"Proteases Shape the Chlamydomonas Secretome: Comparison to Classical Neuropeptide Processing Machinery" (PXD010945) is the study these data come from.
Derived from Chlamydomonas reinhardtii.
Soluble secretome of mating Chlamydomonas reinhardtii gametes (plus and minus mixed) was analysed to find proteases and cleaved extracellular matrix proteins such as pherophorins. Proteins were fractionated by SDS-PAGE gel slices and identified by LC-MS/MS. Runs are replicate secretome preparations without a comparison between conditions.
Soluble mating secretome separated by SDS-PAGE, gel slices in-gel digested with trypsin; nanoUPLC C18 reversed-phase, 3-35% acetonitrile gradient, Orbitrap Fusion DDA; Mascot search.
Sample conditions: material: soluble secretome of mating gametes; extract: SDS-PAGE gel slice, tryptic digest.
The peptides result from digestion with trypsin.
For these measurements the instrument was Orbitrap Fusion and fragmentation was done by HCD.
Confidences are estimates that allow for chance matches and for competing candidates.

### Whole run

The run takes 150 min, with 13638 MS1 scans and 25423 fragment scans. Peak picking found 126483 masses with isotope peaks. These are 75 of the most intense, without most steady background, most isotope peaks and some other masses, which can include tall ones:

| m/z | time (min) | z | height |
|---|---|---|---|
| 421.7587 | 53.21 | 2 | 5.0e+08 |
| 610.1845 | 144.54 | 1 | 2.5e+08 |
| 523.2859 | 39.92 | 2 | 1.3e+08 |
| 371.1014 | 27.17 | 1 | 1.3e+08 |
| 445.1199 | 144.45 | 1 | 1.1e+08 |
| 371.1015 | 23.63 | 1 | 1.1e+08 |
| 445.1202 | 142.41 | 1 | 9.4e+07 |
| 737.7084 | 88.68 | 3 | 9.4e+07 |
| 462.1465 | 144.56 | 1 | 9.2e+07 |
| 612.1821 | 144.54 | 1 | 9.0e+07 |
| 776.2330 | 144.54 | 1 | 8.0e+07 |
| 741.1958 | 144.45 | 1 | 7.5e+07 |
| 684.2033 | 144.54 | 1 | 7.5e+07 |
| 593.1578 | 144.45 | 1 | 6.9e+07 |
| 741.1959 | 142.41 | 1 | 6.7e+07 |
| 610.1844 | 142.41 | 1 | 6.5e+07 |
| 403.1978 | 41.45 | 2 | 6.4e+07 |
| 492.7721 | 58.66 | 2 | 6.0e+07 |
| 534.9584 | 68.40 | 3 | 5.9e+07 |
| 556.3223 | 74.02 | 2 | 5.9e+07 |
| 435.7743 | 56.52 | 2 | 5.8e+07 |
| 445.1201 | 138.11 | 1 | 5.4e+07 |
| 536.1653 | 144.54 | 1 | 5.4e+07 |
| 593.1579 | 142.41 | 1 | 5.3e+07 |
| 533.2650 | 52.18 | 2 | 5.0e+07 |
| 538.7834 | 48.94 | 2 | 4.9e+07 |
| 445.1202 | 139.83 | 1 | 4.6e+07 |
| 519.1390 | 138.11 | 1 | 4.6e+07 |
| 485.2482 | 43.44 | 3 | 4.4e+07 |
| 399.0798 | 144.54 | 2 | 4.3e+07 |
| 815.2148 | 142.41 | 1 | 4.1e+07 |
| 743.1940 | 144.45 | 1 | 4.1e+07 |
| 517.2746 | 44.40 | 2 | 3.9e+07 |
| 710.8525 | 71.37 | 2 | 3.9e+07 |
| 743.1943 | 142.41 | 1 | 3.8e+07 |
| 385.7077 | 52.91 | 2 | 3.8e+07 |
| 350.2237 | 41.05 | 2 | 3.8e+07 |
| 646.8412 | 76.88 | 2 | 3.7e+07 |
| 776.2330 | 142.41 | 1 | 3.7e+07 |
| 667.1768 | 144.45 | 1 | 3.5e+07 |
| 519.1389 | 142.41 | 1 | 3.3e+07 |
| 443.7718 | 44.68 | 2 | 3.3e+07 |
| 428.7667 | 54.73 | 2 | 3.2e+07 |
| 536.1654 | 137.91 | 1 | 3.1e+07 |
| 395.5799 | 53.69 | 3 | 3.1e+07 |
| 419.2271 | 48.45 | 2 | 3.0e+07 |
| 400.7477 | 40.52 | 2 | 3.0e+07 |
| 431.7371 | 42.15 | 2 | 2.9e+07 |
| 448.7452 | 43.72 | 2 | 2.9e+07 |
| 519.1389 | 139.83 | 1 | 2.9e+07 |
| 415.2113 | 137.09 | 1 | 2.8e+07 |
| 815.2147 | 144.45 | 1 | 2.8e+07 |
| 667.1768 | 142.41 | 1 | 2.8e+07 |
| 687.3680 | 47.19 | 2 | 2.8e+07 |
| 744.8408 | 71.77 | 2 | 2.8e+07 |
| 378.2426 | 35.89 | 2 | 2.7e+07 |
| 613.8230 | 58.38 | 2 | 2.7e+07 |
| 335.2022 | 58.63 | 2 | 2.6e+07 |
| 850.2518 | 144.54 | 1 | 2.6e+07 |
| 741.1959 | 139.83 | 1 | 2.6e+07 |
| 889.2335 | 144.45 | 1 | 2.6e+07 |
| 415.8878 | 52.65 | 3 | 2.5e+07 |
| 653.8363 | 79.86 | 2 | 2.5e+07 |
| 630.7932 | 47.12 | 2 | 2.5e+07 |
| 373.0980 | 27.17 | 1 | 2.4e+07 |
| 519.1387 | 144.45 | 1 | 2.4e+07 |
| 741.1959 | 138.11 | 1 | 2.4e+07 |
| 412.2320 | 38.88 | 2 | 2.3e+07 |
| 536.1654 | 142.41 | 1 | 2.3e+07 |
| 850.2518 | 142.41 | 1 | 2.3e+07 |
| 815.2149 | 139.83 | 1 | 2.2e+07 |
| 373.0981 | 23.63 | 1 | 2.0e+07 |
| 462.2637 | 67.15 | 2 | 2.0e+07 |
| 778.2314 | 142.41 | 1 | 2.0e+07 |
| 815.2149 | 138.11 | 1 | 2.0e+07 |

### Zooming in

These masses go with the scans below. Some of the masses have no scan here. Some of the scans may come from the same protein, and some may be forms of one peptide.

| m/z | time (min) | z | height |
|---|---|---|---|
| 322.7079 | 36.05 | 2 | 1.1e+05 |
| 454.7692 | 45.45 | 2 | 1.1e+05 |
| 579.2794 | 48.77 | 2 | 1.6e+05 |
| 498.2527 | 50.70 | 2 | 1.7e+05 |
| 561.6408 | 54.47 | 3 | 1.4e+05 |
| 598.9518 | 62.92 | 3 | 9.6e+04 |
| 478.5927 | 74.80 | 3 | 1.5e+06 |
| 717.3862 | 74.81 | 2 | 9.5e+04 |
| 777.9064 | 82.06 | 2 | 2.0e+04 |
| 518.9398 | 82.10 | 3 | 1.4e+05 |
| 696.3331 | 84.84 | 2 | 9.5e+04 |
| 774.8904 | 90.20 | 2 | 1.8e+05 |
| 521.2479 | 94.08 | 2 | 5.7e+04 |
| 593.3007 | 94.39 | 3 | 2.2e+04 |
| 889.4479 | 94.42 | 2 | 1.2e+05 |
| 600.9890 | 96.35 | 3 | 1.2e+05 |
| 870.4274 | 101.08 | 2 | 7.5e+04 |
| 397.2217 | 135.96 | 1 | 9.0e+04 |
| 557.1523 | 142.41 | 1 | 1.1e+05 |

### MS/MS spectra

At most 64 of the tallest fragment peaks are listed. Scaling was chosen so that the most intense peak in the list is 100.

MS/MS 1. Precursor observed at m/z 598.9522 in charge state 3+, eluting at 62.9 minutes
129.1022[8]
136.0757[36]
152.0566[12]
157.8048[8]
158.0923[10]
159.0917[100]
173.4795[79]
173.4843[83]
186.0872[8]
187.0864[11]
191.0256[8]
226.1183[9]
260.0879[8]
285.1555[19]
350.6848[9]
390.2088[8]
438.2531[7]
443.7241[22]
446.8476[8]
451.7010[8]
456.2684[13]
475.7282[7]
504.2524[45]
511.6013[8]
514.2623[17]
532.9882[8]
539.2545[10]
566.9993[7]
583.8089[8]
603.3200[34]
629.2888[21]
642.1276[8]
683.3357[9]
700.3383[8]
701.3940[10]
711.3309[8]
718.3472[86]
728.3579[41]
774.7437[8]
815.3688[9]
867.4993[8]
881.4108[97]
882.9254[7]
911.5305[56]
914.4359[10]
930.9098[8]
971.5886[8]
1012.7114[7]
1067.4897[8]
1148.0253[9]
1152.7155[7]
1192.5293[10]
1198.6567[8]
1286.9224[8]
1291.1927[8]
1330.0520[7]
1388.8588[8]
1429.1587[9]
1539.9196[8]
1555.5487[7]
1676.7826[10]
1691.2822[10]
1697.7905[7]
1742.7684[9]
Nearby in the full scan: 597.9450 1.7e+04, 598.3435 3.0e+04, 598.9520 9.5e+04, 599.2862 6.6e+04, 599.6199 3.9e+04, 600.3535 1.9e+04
Ions assigned:
ion	m/z
imm(Y)	136.0757
y1-NH3	158.0923
imm(W)	159.0917
y3	390.2088
y4	504.2524
b5	514.2623
b9²⁺	539.2545
y5	603.3200
b6	629.2888
y6-H2O	700.3383
b7-NH3	711.3309
y6	718.3472
b7	728.3579
y7	881.4108
b8	914.4359
y8	1067.4897
b10	1192.5293
Putative IDs:
1. VDKNGN(deam)VWYDVNNTR, 65%
2. VDKN(deam)GNVWYDVNNTR, 35%
The fragments leave the site open.
From: Uncharacterized protein (CHLRE_09g406600v5, A8J7S1)

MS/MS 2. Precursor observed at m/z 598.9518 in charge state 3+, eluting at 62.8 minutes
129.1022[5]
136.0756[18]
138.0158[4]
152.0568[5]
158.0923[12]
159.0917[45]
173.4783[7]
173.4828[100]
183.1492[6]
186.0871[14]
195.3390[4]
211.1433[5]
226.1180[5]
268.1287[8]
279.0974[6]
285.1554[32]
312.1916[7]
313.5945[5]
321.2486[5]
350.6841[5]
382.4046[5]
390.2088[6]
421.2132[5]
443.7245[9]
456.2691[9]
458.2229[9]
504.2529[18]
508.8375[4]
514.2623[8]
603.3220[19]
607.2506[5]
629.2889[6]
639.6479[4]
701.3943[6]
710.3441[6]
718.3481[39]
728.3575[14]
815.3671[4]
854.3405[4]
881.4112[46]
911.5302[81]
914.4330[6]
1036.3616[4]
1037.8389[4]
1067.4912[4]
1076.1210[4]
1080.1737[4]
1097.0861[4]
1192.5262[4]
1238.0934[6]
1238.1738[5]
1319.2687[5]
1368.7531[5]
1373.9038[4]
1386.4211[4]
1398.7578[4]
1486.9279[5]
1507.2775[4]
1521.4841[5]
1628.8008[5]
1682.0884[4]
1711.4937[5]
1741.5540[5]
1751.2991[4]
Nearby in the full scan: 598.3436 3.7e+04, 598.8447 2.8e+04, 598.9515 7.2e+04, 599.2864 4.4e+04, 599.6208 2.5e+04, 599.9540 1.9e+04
Ions assigned:
ion	m/z
imm(Y)	136.0756
y1-NH3	158.0923
imm(W)	159.0917
y3	390.2088
b4	458.2229
y4	504.2529
y5	603.3220
b6	629.2889
b7-H2O	710.3441
y6	718.3481
b7	728.3575
y7	881.4112
b8	914.4330
y8	1067.4912
b10	1192.5262
Putative IDs:
1. VDKN(deam)GNVWYDVNNTR, 65%
2. VDKNGN(deam)VWYDVNNTR, 30%
The fragments leave the site open.
From: Uncharacterized protein (CHLRE_09g406600v5, A8J7S1)

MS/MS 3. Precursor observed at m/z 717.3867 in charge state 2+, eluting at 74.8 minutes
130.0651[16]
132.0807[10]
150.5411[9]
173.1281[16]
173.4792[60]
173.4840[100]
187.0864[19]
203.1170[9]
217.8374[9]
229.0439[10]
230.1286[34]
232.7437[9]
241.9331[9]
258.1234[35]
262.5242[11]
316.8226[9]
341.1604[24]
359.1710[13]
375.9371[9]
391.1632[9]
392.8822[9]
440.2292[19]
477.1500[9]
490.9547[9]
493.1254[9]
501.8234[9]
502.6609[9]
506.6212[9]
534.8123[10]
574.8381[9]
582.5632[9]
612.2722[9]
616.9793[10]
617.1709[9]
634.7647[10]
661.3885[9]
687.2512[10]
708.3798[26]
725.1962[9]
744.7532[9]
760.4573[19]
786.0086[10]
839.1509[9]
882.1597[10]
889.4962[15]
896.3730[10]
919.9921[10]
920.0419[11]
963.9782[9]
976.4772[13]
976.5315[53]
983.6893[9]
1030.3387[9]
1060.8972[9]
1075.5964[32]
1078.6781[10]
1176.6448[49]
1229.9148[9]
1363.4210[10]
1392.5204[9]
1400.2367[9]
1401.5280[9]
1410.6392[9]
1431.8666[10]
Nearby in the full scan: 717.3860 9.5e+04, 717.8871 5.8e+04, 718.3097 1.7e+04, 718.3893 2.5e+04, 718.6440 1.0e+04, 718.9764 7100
Ions assigned:
ion	m/z
a2	230.1286
b2	258.1234
b3-H2O	341.1604
b3	359.1710
b4-H2O	440.2292
y6	661.3885
precursor-H2O²⁺	708.3798
y7	760.4573
y8	889.4962
y9	976.5315
y10	1075.5964
y11	1176.6448
Putative IDs:
1. AWTVSEVAESVKK, 99%
From: Uncharacterized protein (CHLRE_06g294950v5, A0A2K3DQI2)

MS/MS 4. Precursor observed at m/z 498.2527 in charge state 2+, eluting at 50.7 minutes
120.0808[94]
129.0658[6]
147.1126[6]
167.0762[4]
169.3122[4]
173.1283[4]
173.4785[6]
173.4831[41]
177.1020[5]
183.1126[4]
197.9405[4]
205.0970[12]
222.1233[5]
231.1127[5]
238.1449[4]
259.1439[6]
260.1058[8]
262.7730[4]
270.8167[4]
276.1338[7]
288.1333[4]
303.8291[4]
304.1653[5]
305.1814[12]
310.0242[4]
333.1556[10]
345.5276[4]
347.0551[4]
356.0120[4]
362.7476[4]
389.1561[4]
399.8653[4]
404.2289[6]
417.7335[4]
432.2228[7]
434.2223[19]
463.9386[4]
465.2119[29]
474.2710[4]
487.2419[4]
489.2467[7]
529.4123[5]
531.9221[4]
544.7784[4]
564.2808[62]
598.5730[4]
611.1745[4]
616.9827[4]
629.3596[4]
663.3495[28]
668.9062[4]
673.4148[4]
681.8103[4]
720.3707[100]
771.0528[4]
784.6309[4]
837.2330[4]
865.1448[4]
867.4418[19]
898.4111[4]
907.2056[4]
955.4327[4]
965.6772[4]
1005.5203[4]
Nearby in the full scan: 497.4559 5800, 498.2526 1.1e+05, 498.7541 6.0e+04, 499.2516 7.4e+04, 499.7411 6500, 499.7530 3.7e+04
Ions assigned:
ion	m/z
imm(F)	120.0808
b2	129.0658
y1	147.1126
internal FG-CO	177.1020
internal FG	205.0970
internal VC(cam)	260.1058
b3	276.1338
internal FGV	304.1653
y3	305.1814
b4	333.1556
a5	404.2289
b5	432.2228
y8²⁺	434.2223
y4	465.2119
precursor-H2O²⁺	489.2467
y5	564.2808
y6	663.3495
y7	720.3707
y8	867.4418
Putative IDs:
1. GAFGVVC(cam)SAK, 99%
From: Mitogen-activated protein kinase (CHLRE_12g508900v5, A8IKD6)

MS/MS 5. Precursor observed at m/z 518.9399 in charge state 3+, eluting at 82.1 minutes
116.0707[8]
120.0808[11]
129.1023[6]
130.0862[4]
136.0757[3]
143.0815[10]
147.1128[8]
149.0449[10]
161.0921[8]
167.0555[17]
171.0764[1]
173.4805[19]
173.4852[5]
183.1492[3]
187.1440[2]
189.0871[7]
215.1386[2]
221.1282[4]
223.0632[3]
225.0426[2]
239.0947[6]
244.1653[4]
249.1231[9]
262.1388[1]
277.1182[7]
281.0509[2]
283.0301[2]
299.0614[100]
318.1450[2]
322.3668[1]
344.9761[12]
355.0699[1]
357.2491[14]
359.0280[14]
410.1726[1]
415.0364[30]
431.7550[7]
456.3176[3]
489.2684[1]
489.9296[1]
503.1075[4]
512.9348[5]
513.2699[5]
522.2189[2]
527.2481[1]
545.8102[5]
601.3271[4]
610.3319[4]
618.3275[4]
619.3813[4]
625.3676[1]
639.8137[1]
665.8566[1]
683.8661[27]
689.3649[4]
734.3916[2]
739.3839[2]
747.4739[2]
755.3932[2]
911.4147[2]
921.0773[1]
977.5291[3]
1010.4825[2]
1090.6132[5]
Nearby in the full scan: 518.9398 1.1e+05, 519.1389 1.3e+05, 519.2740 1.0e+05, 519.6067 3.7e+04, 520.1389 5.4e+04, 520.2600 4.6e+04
Ions assigned:
ion	m/z
imm(F)	120.0808
y1-H2O	129.1023
y1-NH3	130.0862
imm(Y)	136.0757
y1	147.1128
a2	161.0921
b2-H2O	171.0764
b2	189.0871
b3-H2O	318.1450
y3	357.2491
y7²⁺	431.7550
y4	456.3176
y8²⁺	489.2684
y12³⁺	489.9296
precursor-H2O³⁺	512.9348
precursor-H2O³⁺+i	513.2699
internal DDKY	522.2189
y9²⁺	545.8102
y10-H2O²⁺	601.3271
y10²⁺	610.3319
y5	619.3813
y11²⁺	683.8661
y12²⁺	734.3916
y6	747.4739
y8	977.5291
y9	1090.6132
Putative IDs:
1. STFEIDDKYVPIK, 99%
From: Mitogen-activated protein kinase (CHLRE_12g508900v5, A8IKD6)

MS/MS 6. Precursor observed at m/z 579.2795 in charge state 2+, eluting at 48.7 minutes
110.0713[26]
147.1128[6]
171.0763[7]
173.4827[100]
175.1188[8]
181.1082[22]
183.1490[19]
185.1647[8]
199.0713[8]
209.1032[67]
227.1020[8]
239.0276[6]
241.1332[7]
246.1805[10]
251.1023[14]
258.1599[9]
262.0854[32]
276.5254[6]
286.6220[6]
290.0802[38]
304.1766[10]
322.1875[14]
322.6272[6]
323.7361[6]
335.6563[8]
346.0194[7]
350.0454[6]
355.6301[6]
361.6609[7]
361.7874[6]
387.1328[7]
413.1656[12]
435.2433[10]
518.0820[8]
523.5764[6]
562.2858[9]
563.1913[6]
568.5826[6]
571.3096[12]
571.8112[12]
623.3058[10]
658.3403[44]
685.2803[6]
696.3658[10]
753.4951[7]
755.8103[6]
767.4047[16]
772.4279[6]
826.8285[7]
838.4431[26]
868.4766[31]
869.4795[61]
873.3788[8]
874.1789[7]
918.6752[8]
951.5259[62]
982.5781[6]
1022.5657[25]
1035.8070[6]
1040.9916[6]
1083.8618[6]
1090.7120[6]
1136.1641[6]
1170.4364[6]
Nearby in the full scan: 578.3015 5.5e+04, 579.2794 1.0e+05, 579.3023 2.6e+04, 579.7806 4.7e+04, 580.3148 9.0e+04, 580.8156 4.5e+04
Ions assigned:
ion	m/z
y1	147.1128
y2	246.1805
a2	262.0854
b2	290.0802
b3	387.1328
y6	658.3403
y8	868.4766
Putative IDs:
1. C(cam)EPLPEADVK, 99%
From: Serine/threonine-protein phosphatase (CHLRE_03g199983v5, A8JBP0)

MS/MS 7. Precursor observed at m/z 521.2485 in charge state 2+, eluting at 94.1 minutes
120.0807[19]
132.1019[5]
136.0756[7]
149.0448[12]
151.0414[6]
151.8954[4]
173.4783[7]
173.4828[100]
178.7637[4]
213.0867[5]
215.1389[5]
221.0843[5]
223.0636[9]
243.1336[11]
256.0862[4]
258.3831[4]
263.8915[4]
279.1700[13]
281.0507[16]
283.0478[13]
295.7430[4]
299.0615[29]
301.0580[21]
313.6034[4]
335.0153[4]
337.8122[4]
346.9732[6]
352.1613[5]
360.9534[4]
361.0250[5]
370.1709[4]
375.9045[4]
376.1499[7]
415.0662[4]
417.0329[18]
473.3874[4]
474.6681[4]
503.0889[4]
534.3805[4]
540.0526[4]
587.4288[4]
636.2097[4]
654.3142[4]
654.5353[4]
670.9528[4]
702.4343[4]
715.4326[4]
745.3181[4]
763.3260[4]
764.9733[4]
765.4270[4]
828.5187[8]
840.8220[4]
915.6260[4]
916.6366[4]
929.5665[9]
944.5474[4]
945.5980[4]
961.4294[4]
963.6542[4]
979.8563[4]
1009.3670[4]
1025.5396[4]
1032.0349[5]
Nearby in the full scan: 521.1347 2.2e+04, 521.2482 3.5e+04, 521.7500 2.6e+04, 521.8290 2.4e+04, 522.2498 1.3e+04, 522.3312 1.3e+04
Ions assigned:
ion	m/z
imm(F)	120.0807
y1	132.1019
imm(Y)	136.0756
y2	279.1700
b5-H2O	370.1709
y5	654.3142
b8-H2O	745.3181
b8	763.3260
Putative IDs:
1. AGGTTPDYFL, 90%
From: Serine/threonine-protein phosphatase (CHLRE_03g199983v5, A8JBP0)

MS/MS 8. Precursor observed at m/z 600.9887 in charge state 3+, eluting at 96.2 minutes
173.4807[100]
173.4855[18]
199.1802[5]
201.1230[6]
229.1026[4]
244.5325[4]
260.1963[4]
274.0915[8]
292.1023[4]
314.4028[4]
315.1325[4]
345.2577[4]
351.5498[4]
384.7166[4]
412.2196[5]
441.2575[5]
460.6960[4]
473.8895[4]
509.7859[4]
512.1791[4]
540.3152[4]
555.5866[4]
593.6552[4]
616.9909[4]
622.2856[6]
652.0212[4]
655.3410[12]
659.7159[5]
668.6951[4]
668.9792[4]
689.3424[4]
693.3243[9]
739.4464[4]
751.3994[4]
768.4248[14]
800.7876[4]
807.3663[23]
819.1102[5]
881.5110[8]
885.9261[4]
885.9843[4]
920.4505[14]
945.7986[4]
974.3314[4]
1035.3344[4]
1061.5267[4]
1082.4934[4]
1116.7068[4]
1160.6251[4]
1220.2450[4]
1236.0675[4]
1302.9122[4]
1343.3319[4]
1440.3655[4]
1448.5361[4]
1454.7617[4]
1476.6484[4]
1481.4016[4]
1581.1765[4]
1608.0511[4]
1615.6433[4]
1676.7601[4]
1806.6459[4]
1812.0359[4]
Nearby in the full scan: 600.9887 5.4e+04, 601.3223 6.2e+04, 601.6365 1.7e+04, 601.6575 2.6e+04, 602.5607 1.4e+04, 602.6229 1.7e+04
Ions assigned:
ion	m/z
a2	201.1230
y2	260.1963
b7²⁺	384.7166
internal PSNL	412.2196
b8²⁺	441.2575
y5	622.2856
b6	655.3410
y6	693.3243
b7-NH3	751.3994
b7	768.4248
y7	807.3663
b8	881.5110
y8	920.4505
Putative IDs:
1. DLKPSNLLLNASC(cam)DLK, 90%
From: Mitogen-activated protein kinase (CHLRE_12g508900v5, A8IKD6)

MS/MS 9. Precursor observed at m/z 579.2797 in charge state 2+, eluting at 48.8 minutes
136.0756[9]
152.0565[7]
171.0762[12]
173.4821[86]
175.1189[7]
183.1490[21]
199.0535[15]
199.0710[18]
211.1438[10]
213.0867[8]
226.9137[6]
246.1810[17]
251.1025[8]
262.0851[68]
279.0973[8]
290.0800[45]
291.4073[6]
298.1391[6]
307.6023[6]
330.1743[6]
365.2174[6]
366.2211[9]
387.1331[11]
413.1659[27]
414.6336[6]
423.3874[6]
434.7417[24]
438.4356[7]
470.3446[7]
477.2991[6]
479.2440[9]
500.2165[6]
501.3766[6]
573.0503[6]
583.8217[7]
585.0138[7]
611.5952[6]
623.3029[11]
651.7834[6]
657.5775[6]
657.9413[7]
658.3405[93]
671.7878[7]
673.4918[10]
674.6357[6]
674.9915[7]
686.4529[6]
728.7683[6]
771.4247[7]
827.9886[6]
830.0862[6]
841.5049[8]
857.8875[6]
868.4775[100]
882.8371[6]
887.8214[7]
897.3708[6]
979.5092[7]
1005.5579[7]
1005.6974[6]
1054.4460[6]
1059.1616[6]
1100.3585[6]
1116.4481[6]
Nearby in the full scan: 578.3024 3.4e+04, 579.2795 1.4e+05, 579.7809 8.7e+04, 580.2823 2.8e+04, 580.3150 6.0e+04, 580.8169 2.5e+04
Same precursor as scan 6 and at about the same time. Recurring here: scan 6's b2, b3, y2, y6 and y8.
Ions assigned:
ion	m/z
internal PL-CO	183.1490
internal PL	211.1438
y2	246.1810
a2	262.0851
b2	290.0800
internal PEA	298.1391
b3	387.1331
internal PEAD	413.1659
y8²⁺	434.7417
b4	500.2165
internal PLPEAD	623.3029
y6	658.3405
y7	771.4247
y8	868.4775
y9-H2O	979.5092
Putative IDs:
1. C(cam)EPLPEADVK, 90%
From: Serine/threonine-protein phosphatase (CHLRE_03g199983v5, A8JBP0)

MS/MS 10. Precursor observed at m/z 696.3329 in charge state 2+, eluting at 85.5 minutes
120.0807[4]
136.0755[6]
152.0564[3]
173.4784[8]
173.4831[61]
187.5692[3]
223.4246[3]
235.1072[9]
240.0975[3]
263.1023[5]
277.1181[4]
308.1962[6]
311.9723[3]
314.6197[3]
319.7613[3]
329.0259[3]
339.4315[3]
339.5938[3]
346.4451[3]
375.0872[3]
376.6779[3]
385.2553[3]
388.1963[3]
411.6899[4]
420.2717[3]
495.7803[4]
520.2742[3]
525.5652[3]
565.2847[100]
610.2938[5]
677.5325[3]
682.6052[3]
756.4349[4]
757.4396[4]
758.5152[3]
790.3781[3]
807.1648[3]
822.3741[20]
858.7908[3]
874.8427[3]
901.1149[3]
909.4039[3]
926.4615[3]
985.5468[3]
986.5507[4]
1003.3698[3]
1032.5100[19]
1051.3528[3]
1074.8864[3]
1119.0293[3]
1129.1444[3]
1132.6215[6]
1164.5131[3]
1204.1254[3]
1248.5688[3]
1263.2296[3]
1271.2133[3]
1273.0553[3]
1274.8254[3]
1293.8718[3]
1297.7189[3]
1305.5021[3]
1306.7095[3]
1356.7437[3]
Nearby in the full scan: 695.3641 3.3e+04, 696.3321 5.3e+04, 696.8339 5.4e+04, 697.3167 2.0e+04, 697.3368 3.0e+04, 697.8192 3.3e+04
Ions assigned:
ion	m/z
imm(F)	120.0807
imm(Y)	136.0755
a2	235.1072
b2	263.1023
internal PPL	308.1962
y8²⁺	411.6899
internal PPLPD	520.2742
y11²⁺	565.2847
y6	610.2938
y8	822.3741
y10	1032.5100
Putative IDs:
1. DFPPLPDGYGASR, 90%
From: Uncharacterized protein (CHLRE_09g406600v5, A8J7S1)

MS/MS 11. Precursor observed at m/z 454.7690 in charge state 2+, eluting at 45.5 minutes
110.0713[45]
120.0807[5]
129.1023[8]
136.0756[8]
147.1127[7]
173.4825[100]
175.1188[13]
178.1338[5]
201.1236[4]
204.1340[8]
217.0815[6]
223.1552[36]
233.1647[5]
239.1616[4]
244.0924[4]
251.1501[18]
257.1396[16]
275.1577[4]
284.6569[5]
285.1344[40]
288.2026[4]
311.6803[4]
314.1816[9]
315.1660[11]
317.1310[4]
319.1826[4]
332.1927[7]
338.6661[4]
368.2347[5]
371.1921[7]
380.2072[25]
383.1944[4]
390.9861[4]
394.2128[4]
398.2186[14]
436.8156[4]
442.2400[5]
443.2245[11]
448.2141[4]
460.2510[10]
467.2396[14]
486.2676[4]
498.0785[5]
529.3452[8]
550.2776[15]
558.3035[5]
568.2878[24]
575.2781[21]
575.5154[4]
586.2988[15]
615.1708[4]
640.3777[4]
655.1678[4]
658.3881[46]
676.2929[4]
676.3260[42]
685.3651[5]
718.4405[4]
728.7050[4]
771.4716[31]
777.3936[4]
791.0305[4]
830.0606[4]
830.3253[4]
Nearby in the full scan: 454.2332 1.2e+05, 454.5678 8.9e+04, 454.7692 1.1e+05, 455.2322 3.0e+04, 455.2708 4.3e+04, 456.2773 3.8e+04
Ions assigned:
ion	m/z
imm(H)	110.0713
y1	175.1188
a2	223.1552
b2	251.1501
y2	288.2026
internal IEQ	371.1921
y4	529.3452
y5-H2O	640.3777
y5	658.3881
y6	771.4716
Putative IDs:
1. HIEQLLR, 80%
From: Serine/threonine-protein phosphatase (CHLRE_03g199983v5, A8JBP0), if the peptide is right
Probable co-eluting peptide: HFLSTVTDQQGK, charge 3, m/z 454.23; its peaks: y1 147.1127, y2 204.1340, b2 285.1344, y3 332.1927, b3 398.2186, y4 460.2510, y5 575.2781, b5 586.2988, y6 676.3260, b6 685.3651

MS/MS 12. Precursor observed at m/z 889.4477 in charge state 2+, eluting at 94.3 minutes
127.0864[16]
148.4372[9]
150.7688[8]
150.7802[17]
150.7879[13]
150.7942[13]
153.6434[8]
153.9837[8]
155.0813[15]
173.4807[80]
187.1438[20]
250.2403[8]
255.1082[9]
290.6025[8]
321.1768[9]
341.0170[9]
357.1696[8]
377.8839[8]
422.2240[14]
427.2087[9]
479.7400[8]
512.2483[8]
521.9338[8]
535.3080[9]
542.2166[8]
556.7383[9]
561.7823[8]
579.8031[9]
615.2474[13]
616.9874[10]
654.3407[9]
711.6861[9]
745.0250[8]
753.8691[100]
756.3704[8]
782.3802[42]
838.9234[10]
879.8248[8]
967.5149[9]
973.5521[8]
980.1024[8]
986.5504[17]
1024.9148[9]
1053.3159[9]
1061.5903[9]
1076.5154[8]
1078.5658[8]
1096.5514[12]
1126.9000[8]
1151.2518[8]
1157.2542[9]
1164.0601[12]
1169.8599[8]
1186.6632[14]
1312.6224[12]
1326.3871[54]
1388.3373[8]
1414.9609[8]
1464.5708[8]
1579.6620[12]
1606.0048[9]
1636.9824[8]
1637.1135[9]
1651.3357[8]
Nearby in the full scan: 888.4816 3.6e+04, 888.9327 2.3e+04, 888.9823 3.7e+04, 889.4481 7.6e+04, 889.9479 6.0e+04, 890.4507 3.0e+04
Ions assigned:
ion	m/z
a2	187.1438
y3	321.1768
y4	422.2240
y5	535.3080
y14²⁺	753.8691
y15²⁺	782.3802
y16²⁺	838.9234
y9	967.5149
y10	1096.5514
y12	1312.6224
Putative IDs:
1. TLGPPSEEDLGFITSSK, 99%
From: Mitogen-activated protein kinase (CHLRE_12g508900v5, A8IKD6)

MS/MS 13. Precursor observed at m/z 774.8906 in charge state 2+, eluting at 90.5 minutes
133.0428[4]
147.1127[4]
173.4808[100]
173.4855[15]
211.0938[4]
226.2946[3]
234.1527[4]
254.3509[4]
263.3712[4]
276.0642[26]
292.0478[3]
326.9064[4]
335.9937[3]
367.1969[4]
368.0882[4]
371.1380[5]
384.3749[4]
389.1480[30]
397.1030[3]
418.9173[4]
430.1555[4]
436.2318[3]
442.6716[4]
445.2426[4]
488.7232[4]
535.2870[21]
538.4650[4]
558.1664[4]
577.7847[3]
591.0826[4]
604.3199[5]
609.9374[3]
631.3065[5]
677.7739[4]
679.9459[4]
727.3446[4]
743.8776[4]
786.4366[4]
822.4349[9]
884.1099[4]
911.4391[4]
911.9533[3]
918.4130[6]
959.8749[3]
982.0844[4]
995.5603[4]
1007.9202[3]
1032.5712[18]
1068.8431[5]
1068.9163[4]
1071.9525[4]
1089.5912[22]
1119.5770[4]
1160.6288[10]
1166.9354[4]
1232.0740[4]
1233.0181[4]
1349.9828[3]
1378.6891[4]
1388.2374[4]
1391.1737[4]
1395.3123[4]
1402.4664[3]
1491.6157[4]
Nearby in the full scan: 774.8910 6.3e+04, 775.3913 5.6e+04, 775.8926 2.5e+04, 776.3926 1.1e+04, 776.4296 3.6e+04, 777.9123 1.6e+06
Ions assigned:
ion	m/z
a1	133.0428
y1	147.1127
b2	276.0642
y3	367.1969
b3-H2O	371.1380
b3	389.1480
y5	535.2870
b7	727.3446
y8	822.4349
y10	1032.5712
y11	1089.5912
y12	1160.6288
Putative IDs:
1. C(cam)DLAGPLSSLPAGYK, 99%
From: Uncharacterized protein (CHLRE_09g406600v5, A8J7S1)

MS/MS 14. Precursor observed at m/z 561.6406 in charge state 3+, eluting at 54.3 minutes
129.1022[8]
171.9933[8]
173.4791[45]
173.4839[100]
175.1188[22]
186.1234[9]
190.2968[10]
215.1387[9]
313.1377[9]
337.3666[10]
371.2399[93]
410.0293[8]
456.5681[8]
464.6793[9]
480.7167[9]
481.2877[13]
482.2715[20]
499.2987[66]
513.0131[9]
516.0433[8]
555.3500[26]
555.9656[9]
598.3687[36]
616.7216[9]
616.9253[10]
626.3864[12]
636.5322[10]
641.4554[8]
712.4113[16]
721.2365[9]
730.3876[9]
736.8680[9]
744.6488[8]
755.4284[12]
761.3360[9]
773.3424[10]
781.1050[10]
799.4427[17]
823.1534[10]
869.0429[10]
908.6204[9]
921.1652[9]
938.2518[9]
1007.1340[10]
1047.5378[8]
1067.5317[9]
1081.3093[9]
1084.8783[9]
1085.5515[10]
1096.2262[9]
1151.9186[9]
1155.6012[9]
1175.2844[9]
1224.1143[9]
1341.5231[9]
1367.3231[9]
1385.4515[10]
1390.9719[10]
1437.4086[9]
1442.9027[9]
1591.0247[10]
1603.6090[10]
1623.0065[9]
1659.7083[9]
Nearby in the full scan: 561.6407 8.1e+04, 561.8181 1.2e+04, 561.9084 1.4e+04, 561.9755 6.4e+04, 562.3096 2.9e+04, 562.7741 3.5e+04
Ions assigned:
ion	m/z
y1	175.1188
y3²⁺	186.1234
y3	371.2399
y4-H2O	481.2877
y4-NH3	482.2715
y4	499.2987
b5	555.3500
precursor-NH3³⁺	555.9656
y5	598.3687
b6	626.3864
y6	712.4113
b7	755.4284
y7	799.4427
b10-H2O	1067.5317
b10	1085.5515
Putative IDs:
1. AKEILAEESNVQPVR, 99%
From: Serine/threonine-protein phosphatase (CHLRE_03g199983v5, A8JBP0)

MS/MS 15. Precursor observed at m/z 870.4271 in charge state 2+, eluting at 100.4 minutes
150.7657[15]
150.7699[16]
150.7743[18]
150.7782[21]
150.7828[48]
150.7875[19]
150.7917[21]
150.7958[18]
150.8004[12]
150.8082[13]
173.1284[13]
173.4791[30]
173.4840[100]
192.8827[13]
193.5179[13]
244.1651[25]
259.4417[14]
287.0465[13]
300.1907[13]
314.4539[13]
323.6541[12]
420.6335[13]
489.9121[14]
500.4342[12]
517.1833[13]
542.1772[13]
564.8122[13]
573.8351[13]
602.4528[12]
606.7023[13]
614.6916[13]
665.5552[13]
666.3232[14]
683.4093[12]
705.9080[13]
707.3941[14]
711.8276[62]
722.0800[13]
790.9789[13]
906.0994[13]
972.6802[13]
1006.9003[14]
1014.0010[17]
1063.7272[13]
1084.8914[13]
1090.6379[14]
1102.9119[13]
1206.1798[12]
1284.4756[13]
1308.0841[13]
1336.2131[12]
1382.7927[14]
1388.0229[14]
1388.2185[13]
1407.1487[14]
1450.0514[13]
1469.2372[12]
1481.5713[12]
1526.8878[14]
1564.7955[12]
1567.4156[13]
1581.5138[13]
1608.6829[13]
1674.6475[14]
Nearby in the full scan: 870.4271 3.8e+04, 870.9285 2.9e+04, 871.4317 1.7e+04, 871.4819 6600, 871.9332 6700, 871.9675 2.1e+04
Ions assigned: no ion series assigned
Putative IDs: no reliable match

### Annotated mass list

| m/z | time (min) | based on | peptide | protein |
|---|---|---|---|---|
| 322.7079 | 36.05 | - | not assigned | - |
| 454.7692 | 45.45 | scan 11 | HIEQLLR (uncertain) | Serine/threonine-protein phosphatase (A8JBP0), if the peptide is right |
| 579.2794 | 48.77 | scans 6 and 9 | C(cam)EPLPEADVK | Serine/threonine-protein phosphatase (A8JBP0) |
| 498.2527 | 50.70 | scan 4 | GAFGVVC(cam)SAK | Mitogen-activated protein kinase (A8IKD6) |
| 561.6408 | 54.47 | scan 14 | AKEILAEESNVQPVR | Serine/threonine-protein phosphatase (A8JBP0) |
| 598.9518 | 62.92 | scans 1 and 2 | VDKN(deam)GNVWYDVNNTR (site uncertain) | Uncharacterized protein (A8J7S1) |
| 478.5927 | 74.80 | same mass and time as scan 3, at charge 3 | AWTVSEVAESVKK | Uncharacterized protein (A0A2K3DQI2) |
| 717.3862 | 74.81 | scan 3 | AWTVSEVAESVKK | Uncharacterized protein (A0A2K3DQI2) |
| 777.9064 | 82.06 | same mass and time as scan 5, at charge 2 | STFEIDDKYVPIK | Mitogen-activated protein kinase (A8IKD6) |
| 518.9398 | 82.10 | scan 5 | STFEIDDKYVPIK | Mitogen-activated protein kinase (A8IKD6) |
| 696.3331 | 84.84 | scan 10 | DFPPLPDGYGASR | Uncharacterized protein (A8J7S1) |
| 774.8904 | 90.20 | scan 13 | C(cam)DLAGPLSSLPAGYK | Uncharacterized protein (A8J7S1) |
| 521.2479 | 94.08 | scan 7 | AGGTTPDYFL | Serine/threonine-protein phosphatase (A8JBP0) |
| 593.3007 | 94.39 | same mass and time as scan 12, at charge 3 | TLGPPSEEDLGFITSSK | Mitogen-activated protein kinase (A8IKD6) |
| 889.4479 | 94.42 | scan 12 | TLGPPSEEDLGFITSSK | Mitogen-activated protein kinase (A8IKD6) |
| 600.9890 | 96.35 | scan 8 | DLKPSNLLLNASC(cam)DLK | Mitogen-activated protein kinase (A8IKD6) |
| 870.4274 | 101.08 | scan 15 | not assigned | - |
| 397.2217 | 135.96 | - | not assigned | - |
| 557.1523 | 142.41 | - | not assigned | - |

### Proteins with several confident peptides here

- Scans 1, 2, 10 and 13: 3 peptides of Uncharacterized protein (CHLRE_09g406600v5, A8J7S1). These scans cover residues 59-71, 269-283 and 333-347 of its 354 residues.
- Scans 4, 5, 8 and 12: 4 peptides of Mitogen-activated protein kinase (CHLRE_12g508900v5, A8IKD6). These scans cover residues 35-47, 52-61, 169-184 and 260-276 of its 375 residues.
- Scans 6, 7, 9 and 14: 3 peptides of Serine/threonine-protein phosphatase (CHLRE_03g199983v5, A8JBP0). These scans cover residues 21-30, 36-50 and 305-314 of its 314 residues. Scan 11 may belong here too.